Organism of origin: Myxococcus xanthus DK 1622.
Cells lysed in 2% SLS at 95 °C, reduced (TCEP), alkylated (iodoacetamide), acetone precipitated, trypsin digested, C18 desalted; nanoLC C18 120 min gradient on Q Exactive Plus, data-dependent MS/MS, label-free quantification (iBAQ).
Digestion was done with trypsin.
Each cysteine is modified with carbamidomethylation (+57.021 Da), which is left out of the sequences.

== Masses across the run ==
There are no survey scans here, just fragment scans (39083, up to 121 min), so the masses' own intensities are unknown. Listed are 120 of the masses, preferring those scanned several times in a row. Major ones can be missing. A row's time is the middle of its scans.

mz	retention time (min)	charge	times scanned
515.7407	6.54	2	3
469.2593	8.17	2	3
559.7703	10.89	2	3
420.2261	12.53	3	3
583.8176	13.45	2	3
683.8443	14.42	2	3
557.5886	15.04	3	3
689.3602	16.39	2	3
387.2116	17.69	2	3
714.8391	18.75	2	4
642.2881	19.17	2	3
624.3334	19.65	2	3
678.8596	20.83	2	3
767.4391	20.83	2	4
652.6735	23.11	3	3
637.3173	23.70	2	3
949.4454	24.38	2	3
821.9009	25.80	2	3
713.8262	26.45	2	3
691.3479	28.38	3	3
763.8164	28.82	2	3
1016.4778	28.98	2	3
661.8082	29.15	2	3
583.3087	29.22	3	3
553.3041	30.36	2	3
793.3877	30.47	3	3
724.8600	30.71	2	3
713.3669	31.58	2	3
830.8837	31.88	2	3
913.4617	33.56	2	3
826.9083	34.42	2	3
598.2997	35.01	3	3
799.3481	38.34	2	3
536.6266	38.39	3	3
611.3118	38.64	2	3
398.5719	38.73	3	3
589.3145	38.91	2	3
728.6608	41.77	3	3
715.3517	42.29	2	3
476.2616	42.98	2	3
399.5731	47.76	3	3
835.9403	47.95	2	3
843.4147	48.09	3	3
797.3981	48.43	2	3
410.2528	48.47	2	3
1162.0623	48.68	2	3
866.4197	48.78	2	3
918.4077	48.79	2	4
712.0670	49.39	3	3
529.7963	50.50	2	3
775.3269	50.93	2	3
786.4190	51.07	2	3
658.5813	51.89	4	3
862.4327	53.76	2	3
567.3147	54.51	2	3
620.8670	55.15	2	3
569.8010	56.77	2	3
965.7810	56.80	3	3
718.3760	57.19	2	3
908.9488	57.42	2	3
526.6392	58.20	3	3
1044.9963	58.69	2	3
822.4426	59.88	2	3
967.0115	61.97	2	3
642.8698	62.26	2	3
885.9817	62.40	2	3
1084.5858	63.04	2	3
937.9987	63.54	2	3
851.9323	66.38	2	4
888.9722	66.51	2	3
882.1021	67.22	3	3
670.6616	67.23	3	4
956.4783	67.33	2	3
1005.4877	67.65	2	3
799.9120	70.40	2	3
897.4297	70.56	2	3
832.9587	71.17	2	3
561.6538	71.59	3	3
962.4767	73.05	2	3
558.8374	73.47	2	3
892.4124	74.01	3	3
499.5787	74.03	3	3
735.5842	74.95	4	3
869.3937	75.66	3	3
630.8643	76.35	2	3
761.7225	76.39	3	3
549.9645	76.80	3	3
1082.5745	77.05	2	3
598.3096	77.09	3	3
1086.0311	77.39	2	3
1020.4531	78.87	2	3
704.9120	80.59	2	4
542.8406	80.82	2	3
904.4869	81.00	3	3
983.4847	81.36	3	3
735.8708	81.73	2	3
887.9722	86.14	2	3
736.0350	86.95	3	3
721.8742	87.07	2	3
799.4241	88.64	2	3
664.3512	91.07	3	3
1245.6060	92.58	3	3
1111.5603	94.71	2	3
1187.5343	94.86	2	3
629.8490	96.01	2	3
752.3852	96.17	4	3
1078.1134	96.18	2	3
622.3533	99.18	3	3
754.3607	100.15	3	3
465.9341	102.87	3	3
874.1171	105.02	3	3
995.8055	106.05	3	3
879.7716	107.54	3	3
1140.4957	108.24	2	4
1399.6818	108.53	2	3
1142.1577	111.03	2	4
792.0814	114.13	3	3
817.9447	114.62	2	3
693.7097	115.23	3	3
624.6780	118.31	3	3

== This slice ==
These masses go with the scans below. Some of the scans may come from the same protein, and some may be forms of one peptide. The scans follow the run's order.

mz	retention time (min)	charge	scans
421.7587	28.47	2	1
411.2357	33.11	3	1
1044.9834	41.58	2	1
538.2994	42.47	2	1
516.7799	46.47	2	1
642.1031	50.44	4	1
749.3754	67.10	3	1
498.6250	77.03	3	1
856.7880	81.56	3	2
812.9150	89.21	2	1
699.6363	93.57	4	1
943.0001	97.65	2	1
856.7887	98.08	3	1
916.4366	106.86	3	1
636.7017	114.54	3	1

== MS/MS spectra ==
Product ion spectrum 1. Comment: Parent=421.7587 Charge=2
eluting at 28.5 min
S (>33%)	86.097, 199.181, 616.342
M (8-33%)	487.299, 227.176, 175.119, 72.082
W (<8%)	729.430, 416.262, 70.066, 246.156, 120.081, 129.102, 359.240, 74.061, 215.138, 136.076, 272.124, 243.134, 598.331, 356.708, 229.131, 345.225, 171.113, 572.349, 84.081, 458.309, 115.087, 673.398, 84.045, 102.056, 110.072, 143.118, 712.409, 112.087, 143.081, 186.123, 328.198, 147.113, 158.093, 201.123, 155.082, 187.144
Explained peaks: 175.119 y1 +R; 246.156 y2 +A; 345.225 y3 +V; 416.262 y4 +A; 487.299 y5 +A; 616.342 y6 +E; 729.430 y7 +L; 227.176 b2 +LL; 158.093 y1-NH3; 229.131 y2-NH3; 328.198 y3-NH3; 598.331 y6-H2O; 199.181 a2; 115.087 AA-CO internal; 143.081 AA internal; 143.118 AV-CO internal; 171.113 AV internal; 215.138 LE-CO internal; 243.134 LE internal; 272.124 EAA internal; 72.082 Imm-V; 84.045 Imm-E-H2O; 86.097 Imm-L/I; 102.056 Imm-E; 112.087 Imm-R-NH3
Proposed sequence: LLEAAVAR
Confidence in the match: confident, 99%
Alternatives: none close

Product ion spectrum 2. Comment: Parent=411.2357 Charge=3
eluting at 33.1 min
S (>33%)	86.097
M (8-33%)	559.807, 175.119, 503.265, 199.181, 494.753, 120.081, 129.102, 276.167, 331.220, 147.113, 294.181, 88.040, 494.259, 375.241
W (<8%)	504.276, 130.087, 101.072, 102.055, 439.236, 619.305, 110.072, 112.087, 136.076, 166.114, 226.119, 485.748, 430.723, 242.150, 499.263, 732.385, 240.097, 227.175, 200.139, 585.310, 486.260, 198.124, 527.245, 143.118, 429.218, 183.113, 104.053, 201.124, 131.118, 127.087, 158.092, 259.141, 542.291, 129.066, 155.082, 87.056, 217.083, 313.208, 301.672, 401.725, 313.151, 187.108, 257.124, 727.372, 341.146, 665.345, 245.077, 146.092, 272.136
Explained peaks: 175.119 y1 +R; 331.220 y2 +R; 166.114 y2^2; 301.672 y5^2 +GVD; 439.236 y7^2 +QF; 503.265 y8^2 +Q; 559.807 y9^2 +L; 227.175 b2 +IL; 158.092 y1-NH3; 313.208 y2-H2O; 429.218 y3-NH3; 585.310 y5-NH3; 732.385 y6-NH3; 430.723 y7-NH3^2; 494.259 y8-H2O^2; 494.753 y8-NH3^2; 199.181 a2; 242.150 LQ internal; 257.124 QQ internal; 272.136 DR internal; 86.097 Imm-L/I; 88.040 Imm-D; 101.072 Imm-Q; 112.087 Imm-R-NH3; 120.081 Imm-F
Proposed sequence: ILQQFGVDRR
Confidence in the match: confident, 99%
Alternatives: none close

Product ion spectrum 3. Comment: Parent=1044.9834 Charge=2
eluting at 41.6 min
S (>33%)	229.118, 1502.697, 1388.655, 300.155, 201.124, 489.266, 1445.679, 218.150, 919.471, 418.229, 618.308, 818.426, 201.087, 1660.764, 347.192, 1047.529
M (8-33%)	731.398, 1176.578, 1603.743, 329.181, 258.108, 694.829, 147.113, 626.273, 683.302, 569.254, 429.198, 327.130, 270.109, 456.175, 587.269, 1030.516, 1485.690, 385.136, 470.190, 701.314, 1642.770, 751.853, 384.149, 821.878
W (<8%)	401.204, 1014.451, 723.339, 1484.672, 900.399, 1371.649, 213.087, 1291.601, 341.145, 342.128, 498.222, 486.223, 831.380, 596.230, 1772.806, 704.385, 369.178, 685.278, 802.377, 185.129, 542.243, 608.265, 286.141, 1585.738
Explained peaks: 147.113 y1 +K; 218.150 y2 +A; 347.192 y3 +E; 418.229 y4 +A; 489.266 y5 +A; 618.308 y6 +E; 731.398 y7 +L; 818.426 y8 +S; 919.471 y9 +T; 1047.529 y10 +Q; 1176.578 y11 +E; 1291.601 y12 +D; 1388.655 y13 +P; 694.829 y13^2; 1445.679 y14 +G; 723.339 y14^2; 1502.697 y15 +G; 751.853 y15^2; 1603.743 y16 +T; 802.377 y16^2; 1660.764 y17 +G; 229.118 b2 +DL; 300.155 b3 +A; 429.198 b4 +E; 486.223 b5 +G; 587.269 b6 +T; 701.314 b8 +GG; 329.181 y3-H2O; 401.204 y4-NH3; 1585.738 y16-H2O; 1642.770 y17-H2O; 821.878 y17-H2O^2; 569.254 b6-H2O; 626.273 b7-H2O; 683.302 b8-H2O; 201.124 a2; 185.129 LA internal; 201.087 AE internal; 213.087 PD internal; 258.108 EQ internal; 270.109 GPD internal; 327.130 GGPD internal; 342.128 PDE internal; 470.190 PDEQ internal
Proposed sequence: DLAEGTGGPDEQTSLEAAEAK
Confidence in the match: confident, 99%
Alternatives: none close

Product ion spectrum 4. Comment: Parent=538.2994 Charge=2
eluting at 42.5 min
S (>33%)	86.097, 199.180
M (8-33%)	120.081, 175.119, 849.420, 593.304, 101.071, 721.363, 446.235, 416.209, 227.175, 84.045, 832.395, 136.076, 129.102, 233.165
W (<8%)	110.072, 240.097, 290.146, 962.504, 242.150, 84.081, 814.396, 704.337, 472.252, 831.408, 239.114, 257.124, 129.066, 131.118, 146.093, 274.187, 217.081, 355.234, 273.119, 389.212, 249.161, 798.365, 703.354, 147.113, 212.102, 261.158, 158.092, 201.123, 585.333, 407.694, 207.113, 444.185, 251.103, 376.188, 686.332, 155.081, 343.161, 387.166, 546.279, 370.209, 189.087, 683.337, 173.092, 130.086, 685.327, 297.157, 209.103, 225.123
Explained peaks: 175.119 y1 +R; 290.146 y2 +D; 389.212 y3 +V; 446.235 y4 +G; 593.304 y5 +F; 297.157 y5^2; 721.363 y6 +Q; 849.420 y7 +Q; 962.504 y8 +L; 227.175 b2 +IL; 355.234 b3 +Q; 158.092 y1-NH3; 273.119 y2-NH3; 703.354 y6-H2O; 704.337 y6-NH3; 831.408 y7-H2O; 832.395 y7-NH3; 416.209 y7-H2O^2; 199.180 a2; 242.150 LQ internal; 257.124 QQ internal; 370.209 LQQ internal; 84.045 Imm-Q-NH3; 86.097 Imm-L/I; 101.071 Imm-Q; 120.081 Imm-F
Proposed sequence: ILQQFGVDR
Confidence in the match: confident, 99%
Alternatives: none close

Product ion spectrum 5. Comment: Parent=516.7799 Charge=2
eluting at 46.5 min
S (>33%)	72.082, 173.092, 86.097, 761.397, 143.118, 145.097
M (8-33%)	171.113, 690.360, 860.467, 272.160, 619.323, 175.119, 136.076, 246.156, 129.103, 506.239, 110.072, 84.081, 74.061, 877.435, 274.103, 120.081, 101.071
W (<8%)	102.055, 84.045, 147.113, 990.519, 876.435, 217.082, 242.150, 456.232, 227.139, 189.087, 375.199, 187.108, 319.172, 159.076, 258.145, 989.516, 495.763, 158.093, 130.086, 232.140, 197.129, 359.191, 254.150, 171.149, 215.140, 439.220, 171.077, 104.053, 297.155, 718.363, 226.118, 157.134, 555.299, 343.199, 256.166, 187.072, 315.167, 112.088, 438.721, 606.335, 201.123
Explained peaks: 175.119 y1 +R; 246.156 y2 +A; 375.199 y3 +E; 506.239 y4 +M; 619.323 y5 +L; 690.360 y6 +A; 761.397 y7 +A; 860.467 y8 +V; 173.092 b2 +TA; 272.160 b3 +V; 343.199 b4 +A; 158.093 y1-NH3; 254.150 b3-H2O; 74.061 a1; 145.097 a2; 242.150 AVA internal; 256.166 AAL internal; 72.082 Imm-V; 84.045 Imm-E-H2O; 86.097 Imm-L/I; 102.055 Imm-E; 104.053 Imm-M; 112.088 Imm-R-NH3
Proposed sequence: TAVAALMEAR
Confidence in the match: confident, 99%
Alternatives: none close
Probably mixed in: VASEGIIGTYVHSGR, 3+, precursor 515.94. Ions: 171.113 b2; 232.140 y2; 258.145 b3; 319.172 y3; 456.232 y4; 555.299 y5; 718.363 y6; 876.435 y8; 989.516 y9

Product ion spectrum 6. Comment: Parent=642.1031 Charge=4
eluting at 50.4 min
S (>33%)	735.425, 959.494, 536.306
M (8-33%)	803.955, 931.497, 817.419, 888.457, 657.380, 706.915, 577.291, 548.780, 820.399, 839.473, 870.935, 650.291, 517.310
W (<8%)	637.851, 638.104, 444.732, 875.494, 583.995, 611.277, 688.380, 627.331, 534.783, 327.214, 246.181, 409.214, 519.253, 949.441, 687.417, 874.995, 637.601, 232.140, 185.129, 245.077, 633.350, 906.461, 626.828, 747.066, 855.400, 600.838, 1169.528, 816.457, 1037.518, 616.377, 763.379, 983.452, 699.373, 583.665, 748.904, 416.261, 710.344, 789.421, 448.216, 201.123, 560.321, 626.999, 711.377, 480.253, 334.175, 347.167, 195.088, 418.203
Explained peaks: 416.261 y4; 517.310 y5 +T; 616.377 y6 +V; 687.417 y7 +A; 816.457 y8 +E; 600.838 y11^2 +IRD; 657.380 y12^2 +I; 706.915 y13^2 +V; 735.425 y14^2 +G; 803.955 y15^2 +H; 536.306 y15^3; 839.473 y16^2 +A; 874.995 y17^2 +A; 583.665 y17^3; 747.066 y21^3; 327.214 b3 +GLR; 688.380 b6 +PTY; 817.419 b7 +E; 409.214 b7^2; 888.457 b8 +A; 444.732 b8^2; 959.494 b9 +A; 480.253 b9^2; 548.780 b10^2 +H; 577.291 b11^2 +G; 626.828 b12^2 +V; 626.999 b17^3; 789.421 a7; 931.497 a9; 637.601 precursor-H2O^4; 637.851 precursor-NH3^4; 195.088 HG internal; 201.123 VT internal; 245.077 DE internal; 583.995 y17^3 isotope; 627.331 b17^3 isotope; 638.104 precursor-NH3^4 isotope; 875.494 y17^2 isotope
Proposed sequence: GLRPTYEAAHGVIIRDEAVTAAVR
Confidence in the match: confident, 99%
Alternatives: none close

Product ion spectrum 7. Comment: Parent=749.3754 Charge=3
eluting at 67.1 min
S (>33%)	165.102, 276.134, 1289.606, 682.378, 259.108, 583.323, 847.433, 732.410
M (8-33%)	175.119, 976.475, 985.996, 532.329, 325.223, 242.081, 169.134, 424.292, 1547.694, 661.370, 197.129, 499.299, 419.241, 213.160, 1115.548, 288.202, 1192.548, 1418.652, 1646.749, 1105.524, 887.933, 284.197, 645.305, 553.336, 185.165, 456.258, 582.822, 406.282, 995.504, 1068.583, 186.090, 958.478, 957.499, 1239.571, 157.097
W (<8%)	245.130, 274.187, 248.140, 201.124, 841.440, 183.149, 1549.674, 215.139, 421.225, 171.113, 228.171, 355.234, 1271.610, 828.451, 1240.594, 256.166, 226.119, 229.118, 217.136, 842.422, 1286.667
Explained peaks: 175.119 y1 +R; 288.202 y2 +L; 419.241 y3 +M; 532.329 y4 +L; 661.370 y5 +E; 732.410 y6 +A; 847.433 y7 +D; 976.475 y8 +E; 1105.524 y9 +E; 1192.548 y10 +S; 1289.606 y11 +P; 645.305 y11^2; 1418.652 y12 +E; 1547.694 y13 +E; 1646.749 y14 +V; 887.933 y15^2 +K; 985.996 y17^2 +PV; 276.134 b2 +FQ; 828.451 b7; 957.499 b8 +E; 958.478 y8-H2O; 1271.610 y11-H2O; 259.108 b2-NH3; 583.323 b5-NH3; 248.140 a2; 169.134 PV-CO internal; 197.129 PV internal; 201.124 VE-CO internal; 217.136 LM-CO internal; 226.119 QP internal; 228.171 VK internal; 229.118 VE internal; 245.130 LM internal; 325.223 PVK internal; 424.292 PVKV internal; 553.336 PVKVE internal; 682.378 PVKVEE internal
Proposed sequence: FQPVKVEEPSEEDAELMLR
Confidence in the match: confident, 99%
Alternatives: none close

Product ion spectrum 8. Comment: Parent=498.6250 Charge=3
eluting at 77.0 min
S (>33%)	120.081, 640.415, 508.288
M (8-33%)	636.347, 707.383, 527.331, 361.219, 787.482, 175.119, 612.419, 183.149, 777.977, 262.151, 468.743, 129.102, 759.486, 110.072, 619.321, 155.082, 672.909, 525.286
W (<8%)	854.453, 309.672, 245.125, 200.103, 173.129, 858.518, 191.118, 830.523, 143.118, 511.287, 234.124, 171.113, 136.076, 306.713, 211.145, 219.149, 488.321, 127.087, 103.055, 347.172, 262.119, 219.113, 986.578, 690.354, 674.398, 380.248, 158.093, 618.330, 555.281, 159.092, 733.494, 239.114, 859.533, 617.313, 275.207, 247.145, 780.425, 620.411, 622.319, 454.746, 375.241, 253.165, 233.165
Explained peaks: 175.119 y1 +R; 262.151 y2 +S; 361.219 y3 +V; 508.288 y4 +F; 636.347 y5 +Q; 707.383 y6 +A; 854.453 y7 +F; 527.331 b5; 640.415 b6 +L; 787.482 b7 +F; 858.518 b8 +A; 986.578 b9 +Q; 158.093 y1-NH3; 245.125 y2-NH3; 618.330 y5-H2O; 619.321 y5-NH3; 309.672 y5-H2O^2; 690.354 y6-NH3; 253.165 b2-NH3; 127.087 b2-NH3^2; 612.419 a6; 759.486 a7; 830.523 a8; 143.118 GL-CO internal; 171.113 GL internal; 191.118 FA-CO internal; 200.103 AQ internal; 219.113 FA internal; 219.149 FV-CO internal; 247.145 FV internal; 347.172 FAQ internal; 120.081 Imm-F
Proposed sequence: LRSGLLFAQFVSR
Confidence in the match: confident, 99%
Alternatives: none close

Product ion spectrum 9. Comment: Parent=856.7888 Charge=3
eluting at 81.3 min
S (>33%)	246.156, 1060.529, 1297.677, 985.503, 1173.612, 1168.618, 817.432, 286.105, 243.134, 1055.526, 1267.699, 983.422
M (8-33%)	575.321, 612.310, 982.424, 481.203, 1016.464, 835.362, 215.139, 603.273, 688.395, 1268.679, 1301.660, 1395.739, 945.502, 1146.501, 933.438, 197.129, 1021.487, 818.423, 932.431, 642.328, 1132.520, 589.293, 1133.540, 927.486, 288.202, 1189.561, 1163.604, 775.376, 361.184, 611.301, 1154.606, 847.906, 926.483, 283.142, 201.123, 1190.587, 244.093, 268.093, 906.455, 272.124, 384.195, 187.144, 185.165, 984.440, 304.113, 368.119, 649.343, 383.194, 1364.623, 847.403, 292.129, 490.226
Explained peaks: 575.321 y5; 688.395 y6 +I; 817.432 y7 +E; 945.502 y8 +Q; 1060.529 y9 +D; 1173.612 y10 +L; 1301.660 y11 +Q; 1163.604 y20^2; 243.134 b2 +IE; 926.483 b8; 1055.526 b9 +E; 1168.618 b10 +L; 1267.699 b11 +V; 1395.739 b12 +Q; 927.486 y8-H2O; 642.328 y11-H2O^2; 1154.606 y20-H2O^2; 215.139 a2
Proposed sequence: IELSTRPEELVQLDQEISALER
Confidence in the match: confident, 98%
Alternatives: none close

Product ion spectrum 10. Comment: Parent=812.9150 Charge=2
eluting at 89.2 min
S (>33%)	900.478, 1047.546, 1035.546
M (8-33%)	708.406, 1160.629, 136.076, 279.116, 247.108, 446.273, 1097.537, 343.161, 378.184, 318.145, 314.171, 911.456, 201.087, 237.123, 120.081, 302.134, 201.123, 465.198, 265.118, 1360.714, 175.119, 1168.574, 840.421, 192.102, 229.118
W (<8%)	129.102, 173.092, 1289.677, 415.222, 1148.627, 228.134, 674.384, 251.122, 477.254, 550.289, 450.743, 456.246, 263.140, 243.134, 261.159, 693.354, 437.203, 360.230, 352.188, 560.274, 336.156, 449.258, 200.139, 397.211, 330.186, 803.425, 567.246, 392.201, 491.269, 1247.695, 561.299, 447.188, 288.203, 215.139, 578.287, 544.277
Explained peaks: 175.119 y1 +R; 446.273 y4 +AIS; 561.299 y5 +D; 674.384 y6 +L; 803.425 y7 +E; 900.478 y8 +P; 450.743 y8^2; 1047.546 y9 +F; 1160.629 y10 +L; 1289.677 y11 +E; 1360.714 y12 +A; 265.118 b2 +YT; 336.156 b3 +A; 465.198 b4 +E; 578.287 b5 +L; 544.277 y5-NH3; 247.108 b2-H2O; 318.145 b3-H2O; 447.188 b4-H2O; 560.274 b5-H2O; 237.123 a2; 437.203 a4; 550.289 a5; 173.092 TA internal; 201.087 AE internal; 201.123 IS internal; 215.139 EL-CO internal; 243.134 EL internal; 261.159 LF internal; 302.134 TAE internal; 314.171 AEL internal; 415.222 TAEL internal; 120.081 Imm-F; 136.076 Imm-Y
Proposed sequence: YTAELFPELDAISR
Confidence in the match: confident, 99%
Alternatives: none close
Probably mixed in: DINLAWAFTTQSTR, 2+, precursor 812.41. Ions: 229.118 b2; 343.161 b3; 456.246 b4; 693.354 y6; 840.421 y7; 911.456 y8; 1097.537 y9; 1168.574 y10

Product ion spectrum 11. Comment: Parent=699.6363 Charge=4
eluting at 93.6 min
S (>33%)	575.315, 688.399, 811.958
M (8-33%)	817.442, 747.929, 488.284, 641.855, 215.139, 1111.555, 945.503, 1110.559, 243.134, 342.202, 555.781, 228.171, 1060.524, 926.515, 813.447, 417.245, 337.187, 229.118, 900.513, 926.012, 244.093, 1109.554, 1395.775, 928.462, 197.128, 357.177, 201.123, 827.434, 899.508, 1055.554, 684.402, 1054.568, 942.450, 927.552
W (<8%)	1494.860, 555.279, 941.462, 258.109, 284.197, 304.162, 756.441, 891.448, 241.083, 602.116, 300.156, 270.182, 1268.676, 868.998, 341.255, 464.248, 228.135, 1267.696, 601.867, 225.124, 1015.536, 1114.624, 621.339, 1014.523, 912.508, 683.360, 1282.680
Relative to scan 9, this peptide measures about 227.17 Da heavier. Shared peaks include that scan's y5, y6, y7, y8 and y9. Moved by the same mass: that scan's b10 to 1395.775 (b12 here), b11 to 1494.860 (b13 here).
Explained peaks: 304.162 y2 +ER; 417.245 y3 +L; 488.284 y4 +A; 575.315 y5 +S; 688.399 y6 +I; 817.442 y7 +E; 945.503 y8 +Q; 1060.524 y9 +D; 228.171 b2 +VK; 341.255 b3 +I; 927.552 b8; 641.855 b11^2 +PEE; 1395.775 b12 +L; 1494.860 b13 +V; 747.929 b13^2; 811.958 b14^2 +Q; 926.012 b16^2 +LD; 1054.568 b18^2 +QE; 464.248 y8-H2O^2; 201.123 LS internal; 215.139 IE-CO internal; 225.124 IE-H2O internal; 228.135 VQ internal; 229.118 LD internal; 243.134 IE internal; 244.093 DQ internal; 258.109 QE internal; 342.202 ELV internal; 357.177 QLD internal; 926.515 b16^2 isotope
Proposed sequence: VKIELSTRPEELVQLDQEISALER
Confidence in the match: confident, 99%
Alternatives: none close

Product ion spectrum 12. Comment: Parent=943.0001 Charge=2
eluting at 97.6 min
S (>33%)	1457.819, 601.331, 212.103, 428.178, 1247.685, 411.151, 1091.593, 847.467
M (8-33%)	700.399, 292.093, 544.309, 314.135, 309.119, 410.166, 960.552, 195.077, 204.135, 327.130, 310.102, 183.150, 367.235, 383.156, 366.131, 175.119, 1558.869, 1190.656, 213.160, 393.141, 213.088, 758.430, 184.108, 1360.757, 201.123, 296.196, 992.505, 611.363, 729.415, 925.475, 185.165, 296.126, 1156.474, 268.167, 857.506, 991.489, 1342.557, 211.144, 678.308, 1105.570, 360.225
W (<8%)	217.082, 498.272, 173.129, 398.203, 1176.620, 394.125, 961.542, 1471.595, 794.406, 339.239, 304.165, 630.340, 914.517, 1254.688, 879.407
Explained peaks: 204.135 y2 +GK; 360.225 y4 +GV; 544.309 y6 +PS; 601.331 y7 +G; 700.399 y8 +V; 847.467 y9 +F; 960.552 y10 +L; 1091.593 y11 +M; 1190.656 y12 +V; 1247.685 y13 +G; 1360.757 y14 +I; 1457.819 y15 +P; 729.415 y15^2; 1558.869 y16 +T; 212.103 b2 +NP; 327.130 b3 +D; 428.178 b4 +T; 794.406 b8; 195.077 b2-NH3; 309.119 b3-H2O; 310.102 b3-NH3; 410.166 b4-H2O; 411.151 b4-NH3; 678.308 b7-NH3; 184.108 a2; 183.150 PI-CO internal; 211.144 PI internal; 213.088 PD internal; 217.082 DT internal; 268.167 PIG internal; 296.126 PDT-H2O internal; 304.165 FVG internal; 314.135 PDT internal; 367.235 PIGV internal; 398.203 PSGVG internal; 498.272 PIGVM internal; 611.363 PIGVML internal
Proposed sequence: NPDTPIGVMLFVGPSGVGK
Confidence in the match: confident, 99%
Alternatives: none close

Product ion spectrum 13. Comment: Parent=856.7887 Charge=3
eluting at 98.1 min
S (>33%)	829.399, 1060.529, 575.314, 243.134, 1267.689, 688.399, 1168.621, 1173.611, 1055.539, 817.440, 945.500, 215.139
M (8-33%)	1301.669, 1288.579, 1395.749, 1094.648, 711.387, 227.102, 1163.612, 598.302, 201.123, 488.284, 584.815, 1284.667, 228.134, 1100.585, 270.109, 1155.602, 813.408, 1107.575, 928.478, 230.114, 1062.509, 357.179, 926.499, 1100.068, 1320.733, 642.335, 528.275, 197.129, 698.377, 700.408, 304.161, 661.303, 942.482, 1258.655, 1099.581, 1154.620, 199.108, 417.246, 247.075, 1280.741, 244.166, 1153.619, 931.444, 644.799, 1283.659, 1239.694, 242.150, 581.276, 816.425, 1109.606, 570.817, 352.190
Same precursor as scan 9, but 17 min later. The peaks in common include that scan's y5, y6, y7, y8, y9, y10, y11 and y20^2.
Explained peaks: 304.161 y2 +ER; 417.246 y3 +L; 488.284 y4 +A; 575.314 y5 +S; 688.399 y6 +I; 817.440 y7 +E; 945.500 y8 +Q; 1060.529 y9 +D; 1173.611 y10 +L; 1301.669 y11 +Q; 1163.612 y20^2; 243.134 b2 +IE; 926.499 b8; 1055.539 b9 +E; 528.275 b9^2; 1168.621 b10 +L; 584.815 b10^2; 1267.689 b11 +V; 1395.749 b12 +Q; 698.377 b12^2; 928.478 y8-NH3; 1155.602 y10-H2O; 1283.659 y11-H2O; 642.335 y11-H2O^2; 1154.620 y20-H2O^2; 215.139 a2; 1239.694 a11; 199.108 PE-CO internal; 201.123 LS internal; 227.102 PE internal; 228.134 VQ internal; 242.150 QL internal; 357.179 QLD internal
Proposed sequence: IELSTRPEELVQLDQEISALER
Confidence in the match: confident, 99%
Alternatives: none close

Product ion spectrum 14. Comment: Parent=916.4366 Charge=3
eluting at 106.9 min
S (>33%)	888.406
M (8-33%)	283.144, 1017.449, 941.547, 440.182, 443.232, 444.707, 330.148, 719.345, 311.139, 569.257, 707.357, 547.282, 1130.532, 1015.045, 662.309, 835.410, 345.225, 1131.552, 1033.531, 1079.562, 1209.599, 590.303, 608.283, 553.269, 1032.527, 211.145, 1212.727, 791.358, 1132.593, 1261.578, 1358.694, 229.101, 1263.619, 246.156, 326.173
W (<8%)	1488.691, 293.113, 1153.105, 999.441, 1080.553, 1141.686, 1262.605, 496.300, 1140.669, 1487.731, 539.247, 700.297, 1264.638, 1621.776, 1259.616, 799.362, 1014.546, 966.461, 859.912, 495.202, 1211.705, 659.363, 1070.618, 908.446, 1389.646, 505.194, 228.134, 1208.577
Explained peaks: 246.156 y2 +AR; 345.225 y3 +V; 547.282 y5 +SD; 662.309 y6 +D; 791.358 y7 +E; 888.406 y8 +P; 444.707 y8^2; 1017.449 y9 +E; 1130.532 y10 +L; 1261.578 y11 +M; 1389.646 y12 +Q; 1488.691 y13 +V; 311.139 b2 +FY; 440.182 b3 +E; 553.269 b4 +I; 1259.616 b10; 1358.694 b11 +V; 999.441 y9-H2O; 283.144 a2; 228.134 VQ internal; 293.113 YE internal; 326.173 VPE internal; 495.202 PEHM internal; 608.283 PEHML internal; 707.357 PEHMLV internal
Proposed sequence: FYEIVPEHMLVQMLEPEDSDVAR
Confidence in the match: confident, 99%
Alternatives: none close

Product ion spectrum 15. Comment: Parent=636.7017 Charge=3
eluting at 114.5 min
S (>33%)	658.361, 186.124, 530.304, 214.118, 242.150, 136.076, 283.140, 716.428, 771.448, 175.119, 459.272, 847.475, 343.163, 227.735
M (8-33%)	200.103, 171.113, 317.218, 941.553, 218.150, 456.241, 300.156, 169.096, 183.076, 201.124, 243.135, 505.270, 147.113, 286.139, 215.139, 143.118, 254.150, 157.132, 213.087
Explained peaks: 175.119 y1 +R; 459.272 y5; 530.304 y6 +A; 658.361 y7 +Q; 771.448 y8 +L; 941.553 y10 +GL; 214.118 b2 +NV; 343.163 b3 +E; 456.241 b4 +L; 186.124 a2; 143.118 LG-CO internal; 171.113 LG internal; 200.103 QA internal; 215.139 EL-CO internal; 242.150 LQ internal; 243.135 EL internal; 286.139 GLD internal
Proposed sequence: NVELLGLDLGLLQAGAGVR
Confidence in the match: confident, 99%
Alternatives: none close

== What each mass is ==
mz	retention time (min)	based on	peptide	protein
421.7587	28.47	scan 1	LLEAAVAR	clpB
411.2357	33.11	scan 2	ILQQFGVDRR	clpB
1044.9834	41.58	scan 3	DLAEGTGGPDEQTSLEAAEAK	clpB
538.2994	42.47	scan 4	ILQQFGVDR	clpB
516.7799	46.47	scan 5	TAVAALMEAR	clpB
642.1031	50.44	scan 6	GLRPTYEAAHGVIIRDEAVTAAVR	clpB
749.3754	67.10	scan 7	FQPVKVEEPSEEDAELMLR	clpB
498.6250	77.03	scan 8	LRSGLLFAQFVSR	clpB
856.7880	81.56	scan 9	IELSTRPEELVQLDQEISALER	clpB
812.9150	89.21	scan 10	YTAELFPELDAISR	clpB
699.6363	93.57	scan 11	VKIELSTRPEELVQLDQEISALER	clpB
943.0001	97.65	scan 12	NPDTPIGVMLFVGPSGVGK	clpB
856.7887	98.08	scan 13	IELSTRPEELVQLDQEISALER	clpB
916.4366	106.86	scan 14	FYEIVPEHMLVQMLEPEDSDVAR	clpB
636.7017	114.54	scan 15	NVELLGLDLGLLQAGAGVR	clpB

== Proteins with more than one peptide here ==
- Scans 1, 2, 3, 4, 5, 6, 7, 8, 9, 10, 11, 12, 13, 14 and 15: 14 peptides of ATP-dependent chaperone protein ClpB (clpB, Q1D2Z9). These scans cover residues 23-30, 36-68, 115-127, 131-144, 263-281, 362-404, 430-453, 461-481, 501-510 and 612-630 of its 885 residues.